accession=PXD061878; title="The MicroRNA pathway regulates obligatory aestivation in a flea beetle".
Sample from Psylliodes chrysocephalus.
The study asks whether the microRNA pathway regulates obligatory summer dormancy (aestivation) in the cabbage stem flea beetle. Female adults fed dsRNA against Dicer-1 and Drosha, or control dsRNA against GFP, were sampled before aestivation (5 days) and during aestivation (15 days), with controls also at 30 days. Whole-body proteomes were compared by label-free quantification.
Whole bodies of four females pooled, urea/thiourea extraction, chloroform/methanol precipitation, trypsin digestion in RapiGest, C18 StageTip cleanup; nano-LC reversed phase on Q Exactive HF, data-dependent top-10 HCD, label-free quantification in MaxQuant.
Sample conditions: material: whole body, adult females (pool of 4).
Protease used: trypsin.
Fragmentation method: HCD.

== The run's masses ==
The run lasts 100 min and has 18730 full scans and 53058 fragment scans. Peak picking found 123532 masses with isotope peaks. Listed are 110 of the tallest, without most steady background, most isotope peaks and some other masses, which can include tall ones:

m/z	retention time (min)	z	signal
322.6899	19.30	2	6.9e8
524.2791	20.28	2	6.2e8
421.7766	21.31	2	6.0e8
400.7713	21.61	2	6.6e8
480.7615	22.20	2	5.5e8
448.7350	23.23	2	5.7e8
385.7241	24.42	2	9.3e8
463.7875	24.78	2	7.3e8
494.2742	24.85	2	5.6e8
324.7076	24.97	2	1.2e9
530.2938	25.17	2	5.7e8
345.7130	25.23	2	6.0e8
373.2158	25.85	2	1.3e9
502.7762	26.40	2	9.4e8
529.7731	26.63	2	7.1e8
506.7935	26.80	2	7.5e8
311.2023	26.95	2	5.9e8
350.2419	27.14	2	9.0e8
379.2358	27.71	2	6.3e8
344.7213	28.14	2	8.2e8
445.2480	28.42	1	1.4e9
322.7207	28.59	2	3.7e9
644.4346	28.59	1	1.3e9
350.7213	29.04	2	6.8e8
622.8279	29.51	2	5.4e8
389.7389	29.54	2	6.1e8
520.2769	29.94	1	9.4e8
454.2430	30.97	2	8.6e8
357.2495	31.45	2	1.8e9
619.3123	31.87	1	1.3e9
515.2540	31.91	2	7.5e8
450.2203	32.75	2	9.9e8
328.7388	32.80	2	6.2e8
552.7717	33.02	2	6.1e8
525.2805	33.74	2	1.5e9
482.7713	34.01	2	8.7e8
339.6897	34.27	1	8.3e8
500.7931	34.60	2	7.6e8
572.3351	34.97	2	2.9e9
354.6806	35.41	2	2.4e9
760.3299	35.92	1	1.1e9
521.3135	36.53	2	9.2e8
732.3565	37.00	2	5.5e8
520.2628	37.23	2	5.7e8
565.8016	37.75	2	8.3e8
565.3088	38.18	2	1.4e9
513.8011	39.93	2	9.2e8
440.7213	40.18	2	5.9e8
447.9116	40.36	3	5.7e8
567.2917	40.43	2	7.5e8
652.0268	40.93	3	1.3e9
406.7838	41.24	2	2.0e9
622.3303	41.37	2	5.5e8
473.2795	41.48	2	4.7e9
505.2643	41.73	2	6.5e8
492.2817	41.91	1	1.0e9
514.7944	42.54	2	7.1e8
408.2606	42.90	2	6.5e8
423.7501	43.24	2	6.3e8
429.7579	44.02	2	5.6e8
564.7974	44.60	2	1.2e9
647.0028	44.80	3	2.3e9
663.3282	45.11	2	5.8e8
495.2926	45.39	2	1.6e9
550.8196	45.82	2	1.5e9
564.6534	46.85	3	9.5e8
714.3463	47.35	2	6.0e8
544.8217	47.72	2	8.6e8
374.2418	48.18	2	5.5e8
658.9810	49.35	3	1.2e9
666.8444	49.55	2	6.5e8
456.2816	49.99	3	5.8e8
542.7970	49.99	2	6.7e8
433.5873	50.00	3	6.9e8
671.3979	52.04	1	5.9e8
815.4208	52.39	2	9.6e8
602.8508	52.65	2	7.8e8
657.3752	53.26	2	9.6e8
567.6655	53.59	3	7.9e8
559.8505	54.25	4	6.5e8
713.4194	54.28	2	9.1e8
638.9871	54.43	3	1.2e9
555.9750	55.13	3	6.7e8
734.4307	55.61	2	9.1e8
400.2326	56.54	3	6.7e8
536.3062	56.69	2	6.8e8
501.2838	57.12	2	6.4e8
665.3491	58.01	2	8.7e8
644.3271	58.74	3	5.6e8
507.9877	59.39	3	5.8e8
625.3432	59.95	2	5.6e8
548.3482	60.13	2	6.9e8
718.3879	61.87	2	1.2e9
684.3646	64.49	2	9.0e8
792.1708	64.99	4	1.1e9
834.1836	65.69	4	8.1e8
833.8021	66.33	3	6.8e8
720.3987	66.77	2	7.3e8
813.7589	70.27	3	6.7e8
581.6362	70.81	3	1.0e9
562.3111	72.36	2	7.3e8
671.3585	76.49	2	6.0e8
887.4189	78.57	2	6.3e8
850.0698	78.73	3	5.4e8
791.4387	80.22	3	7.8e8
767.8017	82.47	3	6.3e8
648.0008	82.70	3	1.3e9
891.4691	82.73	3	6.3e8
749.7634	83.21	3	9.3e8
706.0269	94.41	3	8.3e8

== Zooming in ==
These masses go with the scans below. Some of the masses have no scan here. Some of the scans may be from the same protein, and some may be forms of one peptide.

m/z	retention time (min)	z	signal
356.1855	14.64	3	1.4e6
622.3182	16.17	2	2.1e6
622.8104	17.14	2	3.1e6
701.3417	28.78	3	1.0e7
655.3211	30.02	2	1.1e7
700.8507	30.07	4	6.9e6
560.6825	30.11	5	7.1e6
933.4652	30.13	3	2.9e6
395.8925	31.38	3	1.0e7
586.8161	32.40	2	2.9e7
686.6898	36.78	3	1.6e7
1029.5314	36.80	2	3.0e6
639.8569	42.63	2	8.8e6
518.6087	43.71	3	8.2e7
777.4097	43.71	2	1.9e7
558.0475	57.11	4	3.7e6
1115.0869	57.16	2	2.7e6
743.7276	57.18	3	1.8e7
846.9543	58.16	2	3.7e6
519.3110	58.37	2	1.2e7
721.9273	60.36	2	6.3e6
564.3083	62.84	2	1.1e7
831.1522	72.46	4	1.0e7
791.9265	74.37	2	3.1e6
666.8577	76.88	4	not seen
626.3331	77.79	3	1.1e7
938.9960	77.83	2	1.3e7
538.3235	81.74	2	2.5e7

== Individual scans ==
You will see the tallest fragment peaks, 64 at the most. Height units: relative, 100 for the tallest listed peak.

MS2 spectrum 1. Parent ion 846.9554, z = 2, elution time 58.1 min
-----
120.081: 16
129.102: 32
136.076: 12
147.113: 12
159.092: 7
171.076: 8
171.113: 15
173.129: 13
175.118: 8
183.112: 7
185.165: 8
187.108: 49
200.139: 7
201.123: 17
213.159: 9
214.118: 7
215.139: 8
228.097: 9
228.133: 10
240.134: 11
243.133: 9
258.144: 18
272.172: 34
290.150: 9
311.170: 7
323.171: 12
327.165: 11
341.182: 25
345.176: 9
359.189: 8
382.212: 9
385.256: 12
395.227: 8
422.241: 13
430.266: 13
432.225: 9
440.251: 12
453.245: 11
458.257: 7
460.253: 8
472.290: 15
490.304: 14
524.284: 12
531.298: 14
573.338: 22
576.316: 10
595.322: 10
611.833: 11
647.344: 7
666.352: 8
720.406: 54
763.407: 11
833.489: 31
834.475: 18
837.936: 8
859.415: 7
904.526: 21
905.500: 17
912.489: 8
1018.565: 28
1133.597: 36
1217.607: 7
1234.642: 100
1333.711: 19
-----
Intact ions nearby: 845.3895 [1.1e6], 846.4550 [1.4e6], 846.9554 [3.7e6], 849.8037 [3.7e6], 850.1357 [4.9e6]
Peaks accounted for: 120.081 -> immonium F, 171.113 -> b2+, 173.129 -> internal TV-CO, 175.118 -> y1+, 183.112 -> internal TV-H2O, 201.123 -> internal TV, 240.134 -> b3-H2O+, 258.144 -> b3+, 272.172 -> y2+, 341.182 -> b4-H2O+, 345.176 -> internal GSTV, 359.189 -> b4+, 385.256 -> y3+, 430.266 -> a5+, 440.251 -> b5-H2O+, 458.257 -> b5+, 472.290 -> y4+, 573.338 -> y5+, 720.406 -> y6+, 833.489 -> y7+, 837.936 -> precursor-NH3++, 859.415 -> b9+, 904.526 -> y8+, 1018.565 -> y9+, 1133.597 -> y10+, 1217.607 -> y11-NH3+, 1234.642 -> y11+, 1333.711 -> y12+
Candidates:
#1 LGSTVTDNAIFTSLPR picked at isotope +1 - confident

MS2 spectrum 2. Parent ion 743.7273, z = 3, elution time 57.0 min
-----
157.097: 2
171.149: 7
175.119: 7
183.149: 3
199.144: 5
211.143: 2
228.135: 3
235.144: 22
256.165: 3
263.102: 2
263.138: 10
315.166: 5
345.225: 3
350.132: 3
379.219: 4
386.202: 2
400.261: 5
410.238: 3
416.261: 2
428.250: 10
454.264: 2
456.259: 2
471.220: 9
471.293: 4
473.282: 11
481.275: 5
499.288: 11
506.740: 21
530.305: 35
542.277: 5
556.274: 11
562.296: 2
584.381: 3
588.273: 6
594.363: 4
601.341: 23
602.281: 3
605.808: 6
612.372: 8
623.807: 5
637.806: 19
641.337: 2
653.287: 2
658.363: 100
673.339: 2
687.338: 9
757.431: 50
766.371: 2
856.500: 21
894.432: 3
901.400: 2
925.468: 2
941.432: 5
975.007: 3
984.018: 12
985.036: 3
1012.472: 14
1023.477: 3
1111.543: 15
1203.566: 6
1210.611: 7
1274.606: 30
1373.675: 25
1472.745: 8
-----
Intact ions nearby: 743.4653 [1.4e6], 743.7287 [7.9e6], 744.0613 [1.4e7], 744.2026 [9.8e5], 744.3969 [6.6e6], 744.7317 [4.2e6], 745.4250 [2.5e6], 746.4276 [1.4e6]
Peaks accounted for: 157.097 -> internal VG, 171.149 -> internal VV-CO, 175.119 -> y1+, 183.149 -> internal PI-CO, 199.144 -> internal VV, 211.143 -> internal PI, 228.135 -> internal VGA, 235.144 -> a2+, 256.165 -> internal VVG, 263.138 -> b2+, 345.225 -> y3+, 350.132 -> internal YDA, 379.219 -> y9++, 416.261 -> y4+, 456.259 -> y5-NH3+, 530.305 -> y6+, 562.296 -> internal PIVDH, 601.341 -> y7+, 602.281 -> b10++, 637.806 -> b11++, 641.337 -> y8-NH3+, 658.363 -> y8+, 687.338 -> b12++, 757.431 -> y9+, 856.500 -> y10+, 975.007 -> y20-H2O++, 984.018 -> y20++, 1203.566 -> b10+, 1274.606 -> b11+, 1373.675 -> b12+, 1472.745 -> b13+
Candidates:
#1 VYPIVDHTYDAVVVGAGGAGLR - confident

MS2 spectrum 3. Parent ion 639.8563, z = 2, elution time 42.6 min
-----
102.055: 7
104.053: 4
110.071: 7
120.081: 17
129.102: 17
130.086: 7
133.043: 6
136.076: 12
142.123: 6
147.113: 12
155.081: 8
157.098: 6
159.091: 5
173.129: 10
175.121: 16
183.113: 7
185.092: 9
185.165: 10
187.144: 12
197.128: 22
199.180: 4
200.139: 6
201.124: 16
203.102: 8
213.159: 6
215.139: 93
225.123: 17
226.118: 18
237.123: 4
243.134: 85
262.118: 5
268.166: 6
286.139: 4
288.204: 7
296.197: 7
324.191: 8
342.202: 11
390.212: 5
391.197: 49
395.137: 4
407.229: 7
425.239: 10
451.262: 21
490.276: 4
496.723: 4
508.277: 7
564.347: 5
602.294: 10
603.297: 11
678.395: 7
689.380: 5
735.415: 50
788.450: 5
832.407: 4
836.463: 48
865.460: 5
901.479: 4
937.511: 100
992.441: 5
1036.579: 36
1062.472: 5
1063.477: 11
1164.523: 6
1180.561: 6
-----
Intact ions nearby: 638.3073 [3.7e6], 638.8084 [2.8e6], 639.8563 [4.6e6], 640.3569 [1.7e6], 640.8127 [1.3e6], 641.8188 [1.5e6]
Peaks accounted for: 102.055 -> a1+, 136.076 -> immonium Y, 173.129 -> internal VT-CO, 175.121 -> y1+, 183.113 -> internal VT-H2O, 185.092 -> internal TT-H2O, 185.165 -> internal LV-CO, 201.124 -> internal VT, 203.102 -> internal TT, 213.159 -> internal LV, 215.139 -> a2+, 225.123 -> b2-H2O+, 243.134 -> b2+, 288.204 -> y2+, 324.191 -> b3-H2O+, 342.202 -> b3+, 391.197 -> internal NIY, 425.239 -> b4-H2O+, 451.262 -> y3+, 564.347 -> y4+, 678.395 -> y5+, 735.415 -> y6+, 836.463 -> y7+, 937.511 -> y8+, 1036.579 -> y9+
Candidates:
#1 ELVTTGNIYLR - confident

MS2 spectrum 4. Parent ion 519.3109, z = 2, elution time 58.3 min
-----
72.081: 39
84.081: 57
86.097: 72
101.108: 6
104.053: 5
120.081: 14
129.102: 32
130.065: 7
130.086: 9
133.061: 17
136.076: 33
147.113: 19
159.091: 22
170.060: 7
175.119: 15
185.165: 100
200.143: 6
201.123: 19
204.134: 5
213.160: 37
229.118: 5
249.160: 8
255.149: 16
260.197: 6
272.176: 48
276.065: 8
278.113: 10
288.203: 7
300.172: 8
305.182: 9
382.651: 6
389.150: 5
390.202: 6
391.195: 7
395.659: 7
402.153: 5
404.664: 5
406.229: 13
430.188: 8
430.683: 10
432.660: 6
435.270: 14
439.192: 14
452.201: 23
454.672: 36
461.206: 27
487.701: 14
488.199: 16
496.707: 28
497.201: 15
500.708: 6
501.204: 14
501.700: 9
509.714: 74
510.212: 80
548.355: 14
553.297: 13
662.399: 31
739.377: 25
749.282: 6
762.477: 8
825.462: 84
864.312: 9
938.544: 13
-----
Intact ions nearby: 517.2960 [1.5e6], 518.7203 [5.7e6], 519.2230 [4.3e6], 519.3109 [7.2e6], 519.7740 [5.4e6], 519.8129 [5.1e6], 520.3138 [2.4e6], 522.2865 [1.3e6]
Peaks accounted for: 72.081 -> immonium V, 86.097 -> immonium L/I, 120.081 -> immonium F, 136.076 -> immonium Y, 175.119 -> y1+, 185.165 -> a2+, 213.160 -> b2+, 288.203 -> y2+, 391.195 -> internal LYN, 435.270 -> y3+, 548.355 -> y4+, 662.399 -> y5+, 825.462 -> y6+, 938.544 -> y7+
Candidates:
#1 VLYNLFLR - confident
Likely also present: WIWFTTGK, charge 2, m/z 519.77; its peaks: 147.113 -> y1+, 204.134 -> y2+, 300.172 -> b2+, 305.182 -> y3+, 406.229 -> y4+, 553.297 -> y5+, 739.377 -> y6+

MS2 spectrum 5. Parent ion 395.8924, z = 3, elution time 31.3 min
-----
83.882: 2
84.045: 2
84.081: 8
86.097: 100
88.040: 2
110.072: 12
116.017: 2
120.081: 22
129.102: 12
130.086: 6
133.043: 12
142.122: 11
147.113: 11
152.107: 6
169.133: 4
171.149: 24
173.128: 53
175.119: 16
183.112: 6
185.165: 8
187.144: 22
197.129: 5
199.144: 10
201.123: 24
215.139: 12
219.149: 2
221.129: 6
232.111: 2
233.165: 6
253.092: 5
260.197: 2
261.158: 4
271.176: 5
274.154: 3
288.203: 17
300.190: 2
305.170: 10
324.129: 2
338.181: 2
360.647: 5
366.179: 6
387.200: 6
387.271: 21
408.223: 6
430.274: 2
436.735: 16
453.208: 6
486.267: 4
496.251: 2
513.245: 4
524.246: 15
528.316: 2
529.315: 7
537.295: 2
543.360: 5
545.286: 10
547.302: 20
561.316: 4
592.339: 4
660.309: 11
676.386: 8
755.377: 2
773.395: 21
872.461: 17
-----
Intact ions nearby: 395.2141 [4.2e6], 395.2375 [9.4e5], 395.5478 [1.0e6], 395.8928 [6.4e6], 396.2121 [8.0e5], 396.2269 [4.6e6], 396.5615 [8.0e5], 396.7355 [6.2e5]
Peaks accounted for: 84.081 -> immonium K-NH3, 86.097 -> immonium L/I, 88.040 -> immonium D, 110.072 -> immonium H, 120.081 -> immonium F, 129.102 -> y1-H2O+, 130.086 -> y1-NH3+, 147.113 -> y1+, 171.149 -> internal VV-CO, 173.128 -> internal TV-CO, 183.112 -> internal TV-H2O, 187.144 -> a2+, 197.129 -> b2-H2O+, 199.144 -> internal VV, 201.123 -> internal TV, 215.139 -> b2+, 253.092 -> internal DH, 261.158 -> y2+, 300.190 -> internal TVV, 366.179 -> internal LDH, 387.200 -> y6++, 408.223 -> y3+, 436.735 -> y7++, 486.267 -> y8++, 513.245 -> internal LDHF, 545.286 -> y4+, 660.309 -> y5+, 755.377 -> y6-H2O+, 773.395 -> y6+, 872.461 -> y7+
Candidates:
#1 LTVVLDHFNK - confident

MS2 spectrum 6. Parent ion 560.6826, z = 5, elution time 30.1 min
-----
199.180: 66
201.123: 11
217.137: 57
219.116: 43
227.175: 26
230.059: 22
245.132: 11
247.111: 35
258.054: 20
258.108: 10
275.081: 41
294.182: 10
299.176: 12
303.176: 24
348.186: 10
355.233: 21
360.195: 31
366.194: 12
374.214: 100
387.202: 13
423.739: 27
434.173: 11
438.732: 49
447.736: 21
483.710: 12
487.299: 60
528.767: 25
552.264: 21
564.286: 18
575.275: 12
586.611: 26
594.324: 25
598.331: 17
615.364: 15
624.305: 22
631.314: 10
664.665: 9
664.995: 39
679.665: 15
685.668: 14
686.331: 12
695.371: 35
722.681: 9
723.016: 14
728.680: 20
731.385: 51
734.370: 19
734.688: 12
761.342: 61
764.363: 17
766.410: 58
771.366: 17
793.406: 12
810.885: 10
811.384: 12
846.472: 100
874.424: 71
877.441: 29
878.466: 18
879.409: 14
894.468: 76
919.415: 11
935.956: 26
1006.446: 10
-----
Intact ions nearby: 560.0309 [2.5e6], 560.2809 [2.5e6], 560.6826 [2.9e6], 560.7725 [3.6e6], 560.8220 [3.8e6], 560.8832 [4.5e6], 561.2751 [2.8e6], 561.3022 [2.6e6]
Peaks accounted for: 275.081 -> b3+, 303.176 -> y2+, 355.233 -> internal LQL, 374.214 -> y3+, 434.173 -> b8++, 483.710 -> b9++, 487.299 -> y4+, 586.611 -> b15+++, 598.331 -> y5-NH3+, 615.364 -> y5+, 624.305 -> b16+++, 685.668 -> b18+++, 728.680 -> b19+++, 771.366 -> b20+++, 810.885 -> b14++, 811.384 -> b14++ M+1, 879.409 -> b15++, 935.956 -> b16++
Candidates:
#1 GC[Carbamidomethyl]GPDKDHVYLQLHHLPSEQLAQR picked at isotope +1 - fairly confident

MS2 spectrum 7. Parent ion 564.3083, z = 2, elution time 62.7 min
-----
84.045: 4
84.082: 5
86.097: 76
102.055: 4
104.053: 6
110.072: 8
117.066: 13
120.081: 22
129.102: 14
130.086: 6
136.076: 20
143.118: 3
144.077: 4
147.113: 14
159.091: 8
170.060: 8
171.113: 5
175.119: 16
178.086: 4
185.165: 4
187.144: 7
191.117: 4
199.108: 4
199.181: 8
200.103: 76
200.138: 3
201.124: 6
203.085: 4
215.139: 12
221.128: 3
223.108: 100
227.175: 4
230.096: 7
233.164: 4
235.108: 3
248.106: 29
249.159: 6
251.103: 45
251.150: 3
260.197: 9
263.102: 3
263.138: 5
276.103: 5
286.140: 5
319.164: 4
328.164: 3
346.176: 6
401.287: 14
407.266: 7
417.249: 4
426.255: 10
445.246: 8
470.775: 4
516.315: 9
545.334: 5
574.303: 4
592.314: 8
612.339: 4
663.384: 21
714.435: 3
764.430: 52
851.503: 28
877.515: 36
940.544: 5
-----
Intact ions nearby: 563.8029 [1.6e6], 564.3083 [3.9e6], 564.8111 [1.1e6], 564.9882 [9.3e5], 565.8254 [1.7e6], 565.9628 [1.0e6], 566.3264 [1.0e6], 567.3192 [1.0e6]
Peaks accounted for: 86.097 -> immonium L/I, 120.081 -> immonium F, 136.076 -> immonium Y, 175.119 -> y1+, 187.144 -> internal IT-CO, 199.181 -> internal IL-CO, 215.139 -> internal IT, 223.108 -> a2+, 227.175 -> internal IL, 235.108 -> internal FD-CO, 251.103 -> b2+, 263.102 -> internal FD, 346.176 -> b3-H2O+, 401.287 -> y3+, 516.315 -> y4+, 663.384 -> y5+, 764.430 -> y6+, 877.515 -> y7+
Candidates:
#1 SYITFDILR - confident

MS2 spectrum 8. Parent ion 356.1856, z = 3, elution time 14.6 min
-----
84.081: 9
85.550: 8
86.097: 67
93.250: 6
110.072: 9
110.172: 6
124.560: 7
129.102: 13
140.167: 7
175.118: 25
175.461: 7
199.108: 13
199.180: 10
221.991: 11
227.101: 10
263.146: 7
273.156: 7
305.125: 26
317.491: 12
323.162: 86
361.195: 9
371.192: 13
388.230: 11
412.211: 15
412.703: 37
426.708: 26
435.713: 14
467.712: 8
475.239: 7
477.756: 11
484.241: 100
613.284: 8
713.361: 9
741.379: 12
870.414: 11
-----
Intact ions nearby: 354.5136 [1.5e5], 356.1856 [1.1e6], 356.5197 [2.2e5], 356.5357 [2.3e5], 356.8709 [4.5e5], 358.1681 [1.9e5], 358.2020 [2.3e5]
Peaks accounted for: 84.081 -> immonium K-NH3, 110.072 -> immonium H, 175.118 -> y1+, 323.162 -> y7+++, 361.195 -> y2+, 371.192 -> y5++, 426.708 -> y6-H2O++, 435.713 -> y6++, 475.239 -> y7-H2O++, 484.241 -> y7++, 613.284 -> y4+, 741.379 -> y5+, 870.414 -> y6+
Candidates:
#1 VPEKDHWR - confident

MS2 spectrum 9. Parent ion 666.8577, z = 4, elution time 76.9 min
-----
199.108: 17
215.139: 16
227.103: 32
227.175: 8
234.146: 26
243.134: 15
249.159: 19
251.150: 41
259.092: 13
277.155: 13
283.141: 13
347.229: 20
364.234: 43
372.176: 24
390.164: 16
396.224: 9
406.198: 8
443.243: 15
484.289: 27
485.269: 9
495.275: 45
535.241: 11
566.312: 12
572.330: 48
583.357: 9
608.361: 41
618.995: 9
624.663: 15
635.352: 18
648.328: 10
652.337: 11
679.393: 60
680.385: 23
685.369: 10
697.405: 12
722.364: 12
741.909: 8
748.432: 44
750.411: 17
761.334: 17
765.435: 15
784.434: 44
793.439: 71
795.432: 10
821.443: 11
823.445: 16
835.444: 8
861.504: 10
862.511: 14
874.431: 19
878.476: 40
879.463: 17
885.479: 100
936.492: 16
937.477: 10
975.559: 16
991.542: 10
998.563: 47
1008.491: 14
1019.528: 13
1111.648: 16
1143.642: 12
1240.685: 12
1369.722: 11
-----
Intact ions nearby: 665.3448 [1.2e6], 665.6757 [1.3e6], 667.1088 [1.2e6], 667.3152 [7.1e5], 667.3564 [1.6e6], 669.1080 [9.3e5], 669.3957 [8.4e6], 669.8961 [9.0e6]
Peaks accounted for: 199.108 -> internal PE-CO, 215.139 -> internal LT, 227.103 -> internal PE, 227.175 -> internal LL, 234.146 -> y2+, 243.134 -> internal LE, 249.159 -> internal YL-CO, 251.150 -> b2+, 259.092 -> internal EE, 277.155 -> internal YL, 283.141 -> internal ANP, 347.229 -> y3+, 364.234 -> b3+, 372.176 -> internal LEE, 390.164 -> internal PEY, 396.224 -> internal IANP, 406.198 -> internal EYL, 443.243 -> y8++, 484.289 -> y4+, 495.275 -> b4+, 535.241 -> internal EYLE, 583.357 -> y5+, 608.361 -> b5+, 624.663 -> y16+++, 679.393 -> b6+, 685.369 -> y12++, 697.405 -> y6+, 741.909 -> y13++, 761.334 -> internal PEYLEE, 784.434 -> y7+, 793.439 -> b7+, 823.445 -> y14++, 885.479 -> y8+, 936.492 -> y16++, 991.542 -> a9+, 998.563 -> y9+, 1019.528 -> b9+, 1111.648 -> y10+, 1240.685 -> y11+, 1369.722 -> y12+
Candidates:
#1 LHLMIANPEYLEELLTSNVHLSK - confident

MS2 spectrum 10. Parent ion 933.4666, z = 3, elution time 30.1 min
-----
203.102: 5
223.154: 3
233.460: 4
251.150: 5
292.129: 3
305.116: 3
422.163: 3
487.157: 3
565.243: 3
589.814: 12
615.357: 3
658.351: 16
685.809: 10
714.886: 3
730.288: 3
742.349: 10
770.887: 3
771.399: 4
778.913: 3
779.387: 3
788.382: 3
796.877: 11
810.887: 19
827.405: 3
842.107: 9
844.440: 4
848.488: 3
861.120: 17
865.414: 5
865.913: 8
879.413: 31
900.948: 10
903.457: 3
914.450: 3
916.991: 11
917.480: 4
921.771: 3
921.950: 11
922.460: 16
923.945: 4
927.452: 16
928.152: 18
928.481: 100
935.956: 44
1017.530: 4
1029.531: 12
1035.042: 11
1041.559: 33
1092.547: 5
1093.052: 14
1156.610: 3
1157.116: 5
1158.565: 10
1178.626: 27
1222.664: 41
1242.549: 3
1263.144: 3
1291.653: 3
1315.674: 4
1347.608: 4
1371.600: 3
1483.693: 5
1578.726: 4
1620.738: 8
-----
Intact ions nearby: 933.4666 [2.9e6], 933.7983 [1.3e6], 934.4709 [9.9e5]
Peaks accounted for: 223.154 -> internal LH-CO, 251.150 -> internal LH, 487.157 -> b5+, 565.243 -> b10++, 589.814 -> y10++, 615.357 -> y5+, 658.351 -> y11++, 685.809 -> b12++, 714.886 -> y12++, 730.288 -> b7+, 742.349 -> b13++, 778.913 -> y13++, 810.887 -> b14++, 842.107 -> y21+++, 879.413 -> b15++, 914.450 -> y23+++, 916.991 -> y15++, 927.452 -> precursor-H2O+++, 928.481 -> y8+, 935.956 -> b16++, 1035.042 -> y17++, 1041.559 -> y9+, 1092.547 -> y18++, 1156.610 -> y19++, 1157.116 -> y19++ M+1, 1178.626 -> y10+, 1242.549 -> b11+, 1315.674 -> y11+, 1483.693 -> b13+, 1620.738 -> b14+
Candidates:
#1 GC[Carbamidomethyl]GPDKDHVYLQLHHLPSEQLAQR - confident

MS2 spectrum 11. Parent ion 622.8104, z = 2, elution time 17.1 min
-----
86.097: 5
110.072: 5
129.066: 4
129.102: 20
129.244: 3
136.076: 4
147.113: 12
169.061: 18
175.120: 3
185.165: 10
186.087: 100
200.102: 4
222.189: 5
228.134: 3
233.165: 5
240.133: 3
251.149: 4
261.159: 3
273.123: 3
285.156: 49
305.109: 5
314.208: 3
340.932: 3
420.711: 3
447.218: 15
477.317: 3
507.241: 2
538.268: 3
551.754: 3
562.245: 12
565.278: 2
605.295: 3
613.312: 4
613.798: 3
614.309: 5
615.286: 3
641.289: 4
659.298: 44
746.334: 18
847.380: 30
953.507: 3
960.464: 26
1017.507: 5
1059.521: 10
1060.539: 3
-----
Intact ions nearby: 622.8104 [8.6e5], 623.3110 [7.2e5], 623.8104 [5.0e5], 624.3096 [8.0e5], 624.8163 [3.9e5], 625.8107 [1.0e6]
Peaks accounted for: 86.097 -> immonium L/I, 129.102 -> y1-H2O+, 147.113 -> y1+, 169.061 -> b2-NH3+, 186.087 -> b2+, 228.134 -> internal QV, 285.156 -> b3+, 314.208 -> internal VLT, 447.218 -> y4+, 562.245 -> y5+, 613.798 -> precursor-H2O++, 641.289 -> y6-H2O+, 659.298 -> y6+, 746.334 -> y7+, 847.380 -> y8+, 960.464 -> y9+, 1059.521 -> y10+
Candidates:
#1 GQVLTSPN[Deamidated]GQDK - confident

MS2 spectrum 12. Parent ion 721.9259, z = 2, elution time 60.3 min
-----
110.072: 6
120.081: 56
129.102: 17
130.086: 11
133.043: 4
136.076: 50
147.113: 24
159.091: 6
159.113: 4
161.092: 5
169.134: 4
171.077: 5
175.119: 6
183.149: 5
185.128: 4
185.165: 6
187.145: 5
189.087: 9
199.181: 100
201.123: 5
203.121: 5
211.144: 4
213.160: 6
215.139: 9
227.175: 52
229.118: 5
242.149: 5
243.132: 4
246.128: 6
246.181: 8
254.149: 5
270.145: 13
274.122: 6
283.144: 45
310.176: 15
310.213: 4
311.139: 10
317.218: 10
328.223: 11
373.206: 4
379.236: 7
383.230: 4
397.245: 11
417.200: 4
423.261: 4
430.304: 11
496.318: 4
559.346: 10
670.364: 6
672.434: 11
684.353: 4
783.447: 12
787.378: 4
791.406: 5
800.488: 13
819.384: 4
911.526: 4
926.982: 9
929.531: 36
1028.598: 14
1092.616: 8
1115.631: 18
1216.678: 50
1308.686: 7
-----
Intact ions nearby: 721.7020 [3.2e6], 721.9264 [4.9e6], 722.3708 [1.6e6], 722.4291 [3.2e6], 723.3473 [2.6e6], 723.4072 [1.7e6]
Peaks accounted for: 129.102 -> y1-H2O+, 130.086 -> y1-NH3+, 147.113 -> y1+, 161.092 -> internal TS-CO, 171.077 -> internal TS-H2O, 185.128 -> internal LA, 187.145 -> internal IT-CO, 189.087 -> internal TS, 199.181 -> a2+, 201.123 -> internal VE-CO, 215.139 -> internal IT, 227.175 -> b2+, 229.118 -> internal VE, 242.149 -> internal QL, 243.132 -> internal LE, 246.181 -> y2+, 310.213 -> b3-H2O+, 317.218 -> y3+, 328.223 -> b3+, 397.245 -> b4-H2O+, 417.200 -> internal TSVE, 430.304 -> y4+, 496.318 -> b5-H2O+, 559.346 -> y5+, 672.434 -> y6+, 800.488 -> y7+, 911.526 -> y8-H2O+, 929.531 -> y8+, 1028.598 -> y9+, 1115.631 -> y10+, 1216.678 -> y11+
Candidates:
#1 LITSVEQLELAVK - confident

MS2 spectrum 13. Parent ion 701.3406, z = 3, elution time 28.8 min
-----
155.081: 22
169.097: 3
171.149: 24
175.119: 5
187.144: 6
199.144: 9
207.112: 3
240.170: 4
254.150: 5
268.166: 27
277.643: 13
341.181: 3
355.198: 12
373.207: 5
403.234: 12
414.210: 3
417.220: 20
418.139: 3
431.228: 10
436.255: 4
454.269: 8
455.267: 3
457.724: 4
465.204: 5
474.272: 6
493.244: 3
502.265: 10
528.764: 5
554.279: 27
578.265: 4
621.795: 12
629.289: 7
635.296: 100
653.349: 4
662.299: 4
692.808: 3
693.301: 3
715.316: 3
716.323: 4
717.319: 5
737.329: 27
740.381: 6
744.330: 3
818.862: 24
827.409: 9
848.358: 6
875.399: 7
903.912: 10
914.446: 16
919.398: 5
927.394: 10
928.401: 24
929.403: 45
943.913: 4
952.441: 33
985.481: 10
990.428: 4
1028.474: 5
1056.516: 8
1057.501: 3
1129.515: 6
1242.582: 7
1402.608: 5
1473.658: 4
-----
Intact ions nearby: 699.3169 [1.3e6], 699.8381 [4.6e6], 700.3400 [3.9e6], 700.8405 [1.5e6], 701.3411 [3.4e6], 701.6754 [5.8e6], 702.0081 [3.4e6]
Peaks accounted for: 155.081 -> internal PG, 171.149 -> a2+, 175.119 -> y1+, 199.144 -> b2+, 254.150 -> internal VPG, 268.166 -> internal PGL, 277.643 -> y5++, 414.210 -> y8++, 417.220 -> y4+, 418.139 -> internal AC[Carbamidomethyl]GE, 431.228 -> internal PGLY, 457.724 -> y9++, 493.244 -> y10++, 502.265 -> internal PGLYA, 528.764 -> y11++, 554.279 -> y5+, 621.795 -> y13++, 635.296 -> y19+++, 653.349 -> y6+, 662.299 -> internal PGLYAC[Carbamidomethyl], 692.808 -> y14-H2O++, 693.301 -> y14-NH3++, 737.329 -> y15++, 740.381 -> y7+, 818.862 -> y16++, 827.409 -> y8+, 875.399 -> y17++, 903.912 -> y18++, 914.446 -> y9+, 952.441 -> y19++, 985.481 -> y10+, 1056.516 -> y11+, 1242.582 -> y13+, 1402.608 -> y14+, 1473.658 -> y15+
Candidates:
#1 VVPGLYAC[Carbamidomethyl]GEAASSSVHGANR - confident

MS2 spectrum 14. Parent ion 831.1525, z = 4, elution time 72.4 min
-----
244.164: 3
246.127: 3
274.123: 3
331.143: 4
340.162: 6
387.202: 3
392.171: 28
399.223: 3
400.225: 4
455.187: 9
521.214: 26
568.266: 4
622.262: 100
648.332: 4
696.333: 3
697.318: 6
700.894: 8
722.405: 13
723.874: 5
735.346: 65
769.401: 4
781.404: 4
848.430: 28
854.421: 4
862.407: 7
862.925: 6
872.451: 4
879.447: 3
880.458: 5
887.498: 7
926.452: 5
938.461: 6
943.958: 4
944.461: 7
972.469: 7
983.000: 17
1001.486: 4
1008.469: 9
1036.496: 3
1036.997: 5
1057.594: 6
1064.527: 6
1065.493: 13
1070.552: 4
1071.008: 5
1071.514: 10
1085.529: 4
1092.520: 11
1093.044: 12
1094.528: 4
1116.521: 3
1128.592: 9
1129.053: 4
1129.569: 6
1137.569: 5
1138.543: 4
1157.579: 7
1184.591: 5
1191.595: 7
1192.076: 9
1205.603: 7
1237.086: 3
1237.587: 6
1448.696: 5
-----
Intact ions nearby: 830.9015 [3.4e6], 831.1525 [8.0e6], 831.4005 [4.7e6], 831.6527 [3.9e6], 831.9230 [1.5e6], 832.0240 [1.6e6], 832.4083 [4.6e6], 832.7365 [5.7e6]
Peaks accounted for: 246.127 -> internal C[Carbamidomethyl]L-CO, 274.123 -> internal C[Carbamidomethyl]L, 331.143 -> internal GC[Carbamidomethyl]L, 340.162 -> internal PNQ, 392.171 -> y3+, 455.187 -> internal PNQD, 521.214 -> y4+, 622.262 -> y5+, 696.333 -> b7+, 697.318 -> internal PNQDLE, 735.346 -> y6+, 848.430 -> y7+, 926.452 -> b17++, 938.461 -> b9+, 983.000 -> b18++, 1008.469 -> y8+, 1064.527 -> b19++, 1065.493 -> y9+, 1085.529 -> b10+, 1093.044 -> b20++, 1184.591 -> b11+, 1192.076 -> y21++, 1237.086 -> b23++, 1237.587 -> b23++ M+1
Candidates:
#1 AGLPNQDLEFVQFHPTGIYGAGC[Carbamidomethyl]LITEGC[Carbamidomethyl]R picked at isotope +1 - confident

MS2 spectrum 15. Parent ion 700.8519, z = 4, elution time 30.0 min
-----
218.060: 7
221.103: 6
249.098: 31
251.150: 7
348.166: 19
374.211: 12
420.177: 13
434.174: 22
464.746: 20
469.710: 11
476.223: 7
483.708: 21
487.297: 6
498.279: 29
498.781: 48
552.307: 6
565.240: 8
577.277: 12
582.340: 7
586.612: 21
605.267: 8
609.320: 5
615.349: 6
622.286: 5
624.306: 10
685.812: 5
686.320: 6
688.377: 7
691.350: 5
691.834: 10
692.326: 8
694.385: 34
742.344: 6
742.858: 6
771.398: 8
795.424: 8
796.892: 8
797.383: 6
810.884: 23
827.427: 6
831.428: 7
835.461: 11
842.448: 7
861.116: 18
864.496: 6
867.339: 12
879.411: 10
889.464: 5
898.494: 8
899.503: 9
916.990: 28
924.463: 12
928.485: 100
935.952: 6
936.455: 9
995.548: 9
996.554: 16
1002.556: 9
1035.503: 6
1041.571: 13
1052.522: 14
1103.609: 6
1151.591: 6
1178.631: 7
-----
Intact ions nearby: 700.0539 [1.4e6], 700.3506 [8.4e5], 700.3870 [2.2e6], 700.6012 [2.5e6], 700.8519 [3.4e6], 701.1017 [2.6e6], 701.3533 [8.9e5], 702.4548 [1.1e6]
Peaks accounted for: 218.060 -> b2+, 251.150 -> internal LH, 374.211 -> y3+, 434.174 -> b8++, 464.746 -> y8++, 483.708 -> b9++, 487.297 -> y4+, 565.240 -> b10++, 586.612 -> b15+++, 624.306 -> b16+++, 685.812 -> b12++, 686.320 -> b12++ M+1, 742.344 -> b13++, 810.884 -> b14++, 831.428 -> y7+, 835.461 -> y14++, 861.116 -> y22+++, 867.339 -> b8+, 879.411 -> b15++, 916.990 -> y15++, 928.485 -> y8+, 935.952 -> b16++, 936.455 -> b16++ M+1, 1041.571 -> y9+, 1178.631 -> y10+
Candidates:
#1 GC[Carbamidomethyl]GPDKDHVYLQLHHLPSEQLAQR picked at isotope +2 - confident

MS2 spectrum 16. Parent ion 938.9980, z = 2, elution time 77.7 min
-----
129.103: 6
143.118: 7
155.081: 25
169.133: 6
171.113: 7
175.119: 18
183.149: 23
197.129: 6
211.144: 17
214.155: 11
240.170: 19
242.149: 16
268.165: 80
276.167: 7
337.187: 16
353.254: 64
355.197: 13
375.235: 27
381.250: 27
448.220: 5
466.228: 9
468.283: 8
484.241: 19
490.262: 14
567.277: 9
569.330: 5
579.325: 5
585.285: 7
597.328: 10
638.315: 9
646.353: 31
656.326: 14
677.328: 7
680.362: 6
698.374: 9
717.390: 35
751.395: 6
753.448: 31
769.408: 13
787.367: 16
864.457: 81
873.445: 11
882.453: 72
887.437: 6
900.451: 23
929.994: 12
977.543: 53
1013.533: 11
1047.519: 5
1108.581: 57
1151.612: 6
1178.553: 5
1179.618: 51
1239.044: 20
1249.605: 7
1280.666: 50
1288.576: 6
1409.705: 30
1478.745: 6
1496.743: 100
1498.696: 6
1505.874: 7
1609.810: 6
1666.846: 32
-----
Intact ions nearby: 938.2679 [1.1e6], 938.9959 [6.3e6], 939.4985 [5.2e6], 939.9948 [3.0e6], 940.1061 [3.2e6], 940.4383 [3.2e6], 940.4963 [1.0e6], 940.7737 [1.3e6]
Peaks accounted for: 143.118 -> internal GI-CO, 155.081 -> internal PG, 171.113 -> internal GI, 175.119 -> y1+, 183.149 -> a2+, 211.144 -> b2+, 240.170 -> a3+, 268.165 -> b3+, 276.167 -> y2+, 353.254 -> a4+, 355.197 -> internal PGIS, 375.235 -> y3+, 381.250 -> b4+, 468.283 -> b5+, 484.241 -> internal PGISE, 490.262 -> y4+, 569.330 -> a6+, 585.285 -> internal PGISET, 597.328 -> b6+, 646.353 -> y6+, 680.362 -> b7-H2O+, 698.374 -> b7+, 717.390 -> y7+, 751.395 -> b8-H2O+, 769.408 -> b8+, 864.457 -> y8+, 873.445 -> y17-H2O++, 882.453 -> y17++, 900.451 -> b9+, 929.994 -> precursor-H2O++, 977.543 -> y9+, 1013.533 -> b10+, 1108.581 -> y10+, 1179.618 -> y11+, 1280.666 -> y12+, 1409.705 -> y13+, 1496.743 -> y14+, 1666.846 -> y16+
Candidates:
#1 LPGISETAMIFAGVDVTR - confident

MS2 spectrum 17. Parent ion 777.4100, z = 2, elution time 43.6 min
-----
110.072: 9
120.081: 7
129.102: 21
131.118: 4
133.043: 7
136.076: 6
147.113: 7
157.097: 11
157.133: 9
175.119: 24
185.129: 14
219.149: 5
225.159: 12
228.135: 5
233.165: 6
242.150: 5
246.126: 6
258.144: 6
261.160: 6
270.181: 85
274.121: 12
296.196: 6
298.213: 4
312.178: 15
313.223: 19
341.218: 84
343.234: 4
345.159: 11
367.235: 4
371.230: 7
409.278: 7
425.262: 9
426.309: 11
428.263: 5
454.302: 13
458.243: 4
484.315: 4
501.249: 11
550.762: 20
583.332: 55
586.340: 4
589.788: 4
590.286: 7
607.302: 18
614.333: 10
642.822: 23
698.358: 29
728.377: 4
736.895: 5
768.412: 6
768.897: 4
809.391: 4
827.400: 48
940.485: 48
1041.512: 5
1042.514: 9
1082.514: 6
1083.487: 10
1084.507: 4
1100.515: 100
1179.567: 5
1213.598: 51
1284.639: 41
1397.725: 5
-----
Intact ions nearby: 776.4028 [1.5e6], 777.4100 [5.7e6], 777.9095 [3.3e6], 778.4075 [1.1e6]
Peaks accounted for: 110.072 -> immonium H, 129.102 -> a2+, 133.043 -> immonium C(cam), 157.097 -> b2+, 157.133 -> internal IA-CO, 175.119 -> y1+, 185.129 -> internal IA, 246.126 -> internal LC[Carbamidomethyl]-CO, 270.181 -> b3+, 274.121 -> internal LC[Carbamidomethyl], 298.213 -> internal IAL, 312.178 -> y2+, 313.223 -> a4+, 341.218 -> b4+, 345.159 -> internal ALC[Carbamidomethyl], 425.262 -> y3+, 426.309 -> a5+, 454.302 -> b5+, 458.243 -> internal IALC[Carbamidomethyl], 550.762 -> y9++, 583.332 -> y5+, 586.340 -> a6+, 607.302 -> y10++, 614.333 -> b6+, 642.822 -> y11++, 698.358 -> y6+, 768.897 -> precursor-NH3++, 809.391 -> y7-H2O+, 827.400 -> y7+, 940.485 -> y8+, 1082.514 -> y9-H2O+, 1083.487 -> y9-NH3+, 1100.515 -> y9+, 1213.598 -> y10+, 1284.639 -> y11+, 1397.725 -> y12+
Candidates:
#1 GVIALC[Carbamidomethyl]LEDGTLHR - confident

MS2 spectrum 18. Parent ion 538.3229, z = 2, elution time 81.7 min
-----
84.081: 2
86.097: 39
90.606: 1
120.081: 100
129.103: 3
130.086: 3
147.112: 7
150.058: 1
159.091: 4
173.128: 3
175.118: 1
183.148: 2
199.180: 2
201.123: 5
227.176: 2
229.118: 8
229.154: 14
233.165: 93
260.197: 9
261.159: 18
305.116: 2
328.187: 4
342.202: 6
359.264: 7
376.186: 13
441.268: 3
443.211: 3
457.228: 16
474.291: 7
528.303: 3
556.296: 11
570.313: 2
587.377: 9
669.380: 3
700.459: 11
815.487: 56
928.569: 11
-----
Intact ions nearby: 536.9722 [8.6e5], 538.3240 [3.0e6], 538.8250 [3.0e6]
Peaks accounted for: 84.081 -> immonium K-NH3, 86.097 -> immonium L/I, 120.081 -> immonium F, 129.103 -> y1-H2O+, 130.086 -> y1-NH3+, 147.112 -> y1+, 199.180 -> internal LL-CO, 201.123 -> internal LD-CO, 227.176 -> internal LL, 229.118 -> internal LD, 233.165 -> a2+, 260.197 -> y2+, 261.159 -> b2+, 328.187 -> internal LDV, 342.202 -> internal LDL, 359.264 -> y3+, 376.186 -> b3+, 441.268 -> internal LLDV, 457.228 -> internal DLLD, 474.291 -> y4+, 587.377 -> y5+, 700.459 -> y6+, 815.487 -> y7+, 928.569 -> y8+
Candidates:
#1 FLDLLDVLK - confident

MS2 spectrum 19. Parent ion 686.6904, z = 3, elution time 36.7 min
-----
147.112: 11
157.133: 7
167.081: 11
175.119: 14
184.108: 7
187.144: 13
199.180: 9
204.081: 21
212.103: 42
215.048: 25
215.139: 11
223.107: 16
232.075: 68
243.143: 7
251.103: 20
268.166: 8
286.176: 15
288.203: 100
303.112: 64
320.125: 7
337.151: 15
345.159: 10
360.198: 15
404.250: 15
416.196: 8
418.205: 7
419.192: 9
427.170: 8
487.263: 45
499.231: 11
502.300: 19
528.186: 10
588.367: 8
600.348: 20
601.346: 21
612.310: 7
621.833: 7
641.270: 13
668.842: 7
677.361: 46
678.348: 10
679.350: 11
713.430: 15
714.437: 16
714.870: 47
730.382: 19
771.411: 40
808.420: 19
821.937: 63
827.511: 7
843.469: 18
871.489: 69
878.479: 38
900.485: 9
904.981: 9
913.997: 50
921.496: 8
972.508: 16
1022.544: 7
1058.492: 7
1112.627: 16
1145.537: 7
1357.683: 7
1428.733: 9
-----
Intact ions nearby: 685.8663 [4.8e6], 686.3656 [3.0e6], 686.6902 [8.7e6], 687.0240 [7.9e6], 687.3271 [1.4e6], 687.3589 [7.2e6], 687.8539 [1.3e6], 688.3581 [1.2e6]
Peaks accounted for: 147.112 -> y1+, 187.144 -> internal LT-CO, 204.081 -> a2+, 215.139 -> internal LT, 232.075 -> b2+, 243.143 -> internal NK, 286.176 -> y6-NH3++, 303.112 -> b3+, 345.159 -> internal C[Carbamidomethyl]AL, 404.250 -> y4+, 416.196 -> b4+, 499.231 -> b5-H2O+, 588.367 -> y6+, 621.833 -> y12++, 679.350 -> y13++, 714.870 -> y14++, 771.411 -> y15++, 821.937 -> y16++, 871.489 -> y9+, 878.479 -> y17++, 913.997 -> y18++, 1357.683 -> y13+, 1428.733 -> y14+
Candidates:
#1 AC[Carbamidomethyl]ALTIADENKPGEAIGSIK - confident

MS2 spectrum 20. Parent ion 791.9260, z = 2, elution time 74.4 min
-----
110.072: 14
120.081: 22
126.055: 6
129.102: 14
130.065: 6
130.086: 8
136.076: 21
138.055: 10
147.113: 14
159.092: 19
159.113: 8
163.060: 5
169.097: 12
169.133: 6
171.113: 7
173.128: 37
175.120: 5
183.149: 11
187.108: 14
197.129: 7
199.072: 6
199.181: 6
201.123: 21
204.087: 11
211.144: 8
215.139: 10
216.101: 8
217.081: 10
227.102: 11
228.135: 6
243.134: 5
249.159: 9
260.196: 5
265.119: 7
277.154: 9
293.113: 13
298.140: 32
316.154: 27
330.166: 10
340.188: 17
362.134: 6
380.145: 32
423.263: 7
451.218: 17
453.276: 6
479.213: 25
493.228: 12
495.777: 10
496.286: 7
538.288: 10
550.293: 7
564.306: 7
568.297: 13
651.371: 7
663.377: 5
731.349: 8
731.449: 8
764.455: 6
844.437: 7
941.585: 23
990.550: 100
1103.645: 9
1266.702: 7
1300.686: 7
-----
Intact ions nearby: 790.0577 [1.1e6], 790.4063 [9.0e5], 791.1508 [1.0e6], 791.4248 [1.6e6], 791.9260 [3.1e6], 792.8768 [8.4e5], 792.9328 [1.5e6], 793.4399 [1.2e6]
Peaks accounted for: 129.102 -> y1-H2O+, 130.086 -> y1-NH3+, 136.076 -> immonium Y, 147.113 -> y1+, 159.113 -> a2+, 169.097 -> b2-H2O+, 187.108 -> b2+, 260.196 -> y2+, 298.140 -> b3-H2O+, 316.154 -> b3+, 340.188 -> internal IPE, 362.134 -> internal SEY-H2O, 380.145 -> internal SEY, 423.263 -> y3+, 451.218 -> a4+, 479.213 -> b4+, 493.228 -> internal SEYI, 495.777 -> y8++, 538.288 -> y4+, 568.297 -> internal PEIID, 651.371 -> y5+, 764.455 -> y6+, 990.550 -> y8+, 1103.645 -> y9+, 1266.702 -> y10+
Candidates:
#1 VSEYIPEIIDYIK picked at isotope +1 - confident

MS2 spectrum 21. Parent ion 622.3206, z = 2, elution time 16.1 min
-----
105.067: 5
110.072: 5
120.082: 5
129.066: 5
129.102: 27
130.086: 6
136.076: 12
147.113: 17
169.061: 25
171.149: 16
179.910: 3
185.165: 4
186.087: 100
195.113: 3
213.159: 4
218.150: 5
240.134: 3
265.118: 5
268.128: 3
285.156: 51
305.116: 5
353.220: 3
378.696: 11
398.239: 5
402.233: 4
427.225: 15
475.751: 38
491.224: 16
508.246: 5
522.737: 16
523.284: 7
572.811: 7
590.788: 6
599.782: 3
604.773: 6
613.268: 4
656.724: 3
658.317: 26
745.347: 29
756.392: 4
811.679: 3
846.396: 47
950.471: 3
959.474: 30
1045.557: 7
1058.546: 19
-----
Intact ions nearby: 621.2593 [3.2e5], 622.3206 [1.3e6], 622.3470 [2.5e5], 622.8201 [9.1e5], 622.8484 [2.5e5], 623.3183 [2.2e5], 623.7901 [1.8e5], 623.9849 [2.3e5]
Relative to scan 11, this peptide measures about 0.98 Da lighter. The peaks in common include that scan's b2+, b3+ and y1+. Shifted by that mass: scan 11's y6+ to 658.317, y7+ to 745.347, y8+ to 846.396, y9+ to 959.474, y10+ to 1058.546.
Peaks accounted for: 129.102 -> y1-H2O+, 130.086 -> y1-NH3+, 147.113 -> y1+, 169.061 -> b2-NH3+, 185.165 -> internal VL-CO, 186.087 -> b2+, 213.159 -> internal VL, 268.128 -> b3-NH3+, 285.156 -> b3+, 398.239 -> b4+, 658.317 -> y6+, 745.347 -> y7+, 846.396 -> y8+, 959.474 -> y9+, 1058.546 -> y10+
Candidates:
#1 GQVLTSPNGQDK - confident

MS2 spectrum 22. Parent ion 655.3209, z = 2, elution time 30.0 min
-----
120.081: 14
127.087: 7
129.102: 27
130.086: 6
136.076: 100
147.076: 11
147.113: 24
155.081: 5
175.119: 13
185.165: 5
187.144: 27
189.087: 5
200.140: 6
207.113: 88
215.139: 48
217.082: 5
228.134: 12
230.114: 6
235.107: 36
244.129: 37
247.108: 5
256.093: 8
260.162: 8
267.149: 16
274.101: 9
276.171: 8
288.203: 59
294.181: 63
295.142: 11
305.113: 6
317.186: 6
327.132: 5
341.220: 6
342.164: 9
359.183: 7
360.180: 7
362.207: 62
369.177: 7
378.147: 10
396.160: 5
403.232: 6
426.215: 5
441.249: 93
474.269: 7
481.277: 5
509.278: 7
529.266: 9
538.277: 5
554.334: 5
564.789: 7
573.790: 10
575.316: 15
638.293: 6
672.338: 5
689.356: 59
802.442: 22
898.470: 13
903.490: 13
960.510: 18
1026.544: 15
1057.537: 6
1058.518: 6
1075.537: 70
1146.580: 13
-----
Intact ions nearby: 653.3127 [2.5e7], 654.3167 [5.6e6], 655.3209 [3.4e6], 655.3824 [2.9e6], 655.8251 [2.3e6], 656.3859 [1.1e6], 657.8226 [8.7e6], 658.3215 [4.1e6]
Peaks accounted for: 136.076 -> immonium Y, 175.119 -> y1+, 187.144 -> internal TI-CO, 200.140 -> internal IN-CO, 207.113 -> a2+, 215.139 -> internal TI, 228.134 -> internal IN, 235.107 -> b2+, 256.093 -> internal N[Deamidated]GT-H2O, 274.101 -> internal N[Deamidated]GT, 288.203 -> y2+, 403.232 -> y3+, 474.269 -> y4+, 529.266 -> y10-H2O++, 538.277 -> y10++, 564.789 -> y11-H2O++, 573.790 -> y11++, 575.316 -> y5+, 689.356 -> y6+, 802.442 -> y7+, 903.490 -> y8+, 960.510 -> y9+, 1058.518 -> y10-NH3+, 1075.537 -> y10+, 1146.580 -> y11+
Candidates:
#1 YAN[Deamidated]GTINTADLR - confident

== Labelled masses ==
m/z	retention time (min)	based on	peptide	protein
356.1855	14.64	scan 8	VPEKDHWR	Succinate dehydrogenase [ubiquinone] flavoprotein subunit, mitochondrial (A0A9P0CTY8)
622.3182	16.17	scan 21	GQVLTSPNGQDK	Succinate dehydrogenase [ubiquinone] flavoprotein subunit, mitochondrial (A0A9P0CTY8)
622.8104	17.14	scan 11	GQVLTSPN[Deamidated]GQDK	Succinate dehydrogenase [ubiquinone] flavoprotein subunit, mitochondrial (A0A9P0CTY8)
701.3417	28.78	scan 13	VVPGLYAC[Carbamidomethyl]GEAASSSVHGANR	Succinate dehydrogenase [ubiquinone] flavoprotein subunit, mitochondrial (A0A9P0CTY8)
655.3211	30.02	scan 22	YAN[Deamidated]GTINTADLR	Succinate dehydrogenase [ubiquinone] flavoprotein subunit, mitochondrial (A0A9P0CTY8)
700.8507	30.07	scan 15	GC[Carbamidomethyl]GPDKDHVYLQLHHLPSEQLAQR picked at isotope +2	Succinate dehydrogenase [ubiquinone] flavoprotein subunit, mitochondrial (A0A9P0CTY8)
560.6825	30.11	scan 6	GC[Carbamidomethyl]GPDKDHVYLQLHHLPSEQLAQR picked at isotope +1	Succinate dehydrogenase [ubiquinone] flavoprotein subunit, mitochondrial (A0A9P0CTY8)
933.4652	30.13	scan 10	GC[Carbamidomethyl]GPDKDHVYLQLHHLPSEQLAQR	Succinate dehydrogenase [ubiquinone] flavoprotein subunit, mitochondrial (A0A9P0CTY8)
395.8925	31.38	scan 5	LTVVLDHFNK	Calponin-homology (CH) domain-containing protein (A0A9P0DBP2)
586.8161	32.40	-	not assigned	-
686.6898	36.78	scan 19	AC[Carbamidomethyl]ALTIADENKPGEAIGSIK	Succinate dehydrogenase [ubiquinone] flavoprotein subunit, mitochondrial (A0A9P0CTY8)
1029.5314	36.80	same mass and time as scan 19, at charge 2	AC[Carbamidomethyl]ALTIADENKPGEAIGSIK	Succinate dehydrogenase [ubiquinone] flavoprotein subunit, mitochondrial (A0A9P0CTY8)
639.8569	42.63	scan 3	ELVTTGNIYLR	Cysteine--tRNA ligase, cytoplasmic (A0A9P0D4Q2)
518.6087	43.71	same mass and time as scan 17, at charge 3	GVIALC[Carbamidomethyl]LEDGTLHR	Succinate dehydrogenase [ubiquinone] flavoprotein subunit, mitochondrial (A0A9P0CTY8)
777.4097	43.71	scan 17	GVIALC[Carbamidomethyl]LEDGTLHR	Succinate dehydrogenase [ubiquinone] flavoprotein subunit, mitochondrial (A0A9P0CTY8)
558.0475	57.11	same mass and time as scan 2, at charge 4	VYPIVDHTYDAVVVGAGGAGLR	Succinate dehydrogenase [ubiquinone] flavoprotein subunit, mitochondrial (A0A9P0CTY8)
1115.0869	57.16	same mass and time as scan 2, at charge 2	VYPIVDHTYDAVVVGAGGAGLR	Succinate dehydrogenase [ubiquinone] flavoprotein subunit, mitochondrial (A0A9P0CTY8)
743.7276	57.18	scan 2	VYPIVDHTYDAVVVGAGGAGLR	Succinate dehydrogenase [ubiquinone] flavoprotein subunit, mitochondrial (A0A9P0CTY8)
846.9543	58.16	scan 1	LGSTVTDNAIFTSLPR picked at isotope +1	Cysteine--tRNA ligase, cytoplasmic (A0A9P0D4Q2)
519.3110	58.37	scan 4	VLYNLFLR	Calponin-homology (CH) domain-containing protein (A0A9P0DBP2)
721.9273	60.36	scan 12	LITSVEQLELAVK	Cysteine--tRNA ligase, cytoplasmic (A0A9P0D4Q2)
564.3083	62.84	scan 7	SYITFDILR	Cysteine--tRNA ligase, cytoplasmic (A0A9P0D4Q2)
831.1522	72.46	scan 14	AGLPNQDLEFVQFHPTGIYGAGC[Carbamidomethyl]LITEGC[Carbamidomethyl]R picked at isotope +1	Succinate dehydrogenase [ubiquinone] flavoprotein subunit, mitochondrial (A0A9P0CTY8)
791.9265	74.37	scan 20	VSEYIPEIIDYIK picked at isotope +1	Cysteine--tRNA ligase, cytoplasmic (A0A9P0D4Q2)
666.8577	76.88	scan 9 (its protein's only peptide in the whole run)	LHLMIANPEYLEELLTSNVHLSK	Cytochrome P450 (A0A9P0G6U9) (rests on one peptide)
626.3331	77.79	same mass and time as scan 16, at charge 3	LPGISETAMIFAGVDVTR	Succinate dehydrogenase [ubiquinone] flavoprotein subunit, mitochondrial (A0A9P0CTY8)
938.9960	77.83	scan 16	LPGISETAMIFAGVDVTR	Succinate dehydrogenase [ubiquinone] flavoprotein subunit, mitochondrial (A0A9P0CTY8)
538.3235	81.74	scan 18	FLDLLDVLK	Calponin-homology (CH) domain-containing protein (A0A9P0DBP2)

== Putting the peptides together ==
- Scans 1, 3, 7, 12 and 20: 5 peptides of Cysteine--tRNA ligase, cytoplasmic (PSYICH_LOCUS14905, A0A9P0D4Q2). These scans cover residues 61-69, 150-162, 192-207, 231-243 and 511-521 of its 731 residues.
- Scans 2, 6, 8, 10, 11, 13, 14, 15, 16, 17, 19, 21 and 22: 10 peptides of Succinate dehydrogenase [ubiquinone] flavoprotein subunit, mitochondrial (PSYICH_LOCUS6849, A0A9P0CTY8). These scans cover residues 52-73, 231-244, 281-310, 354-395, 417-449, 464-483, 499-510 and 614-621 of its 662 residues.
- Scans 4, 5 and 18: 3 peptides of Calponin-homology (CH) domain-containing protein (PSYICH_LOCUS15188, A0A9P0DBP2). These scans cover residues 353-361, 416-425 and 620-627 of its 632 residues.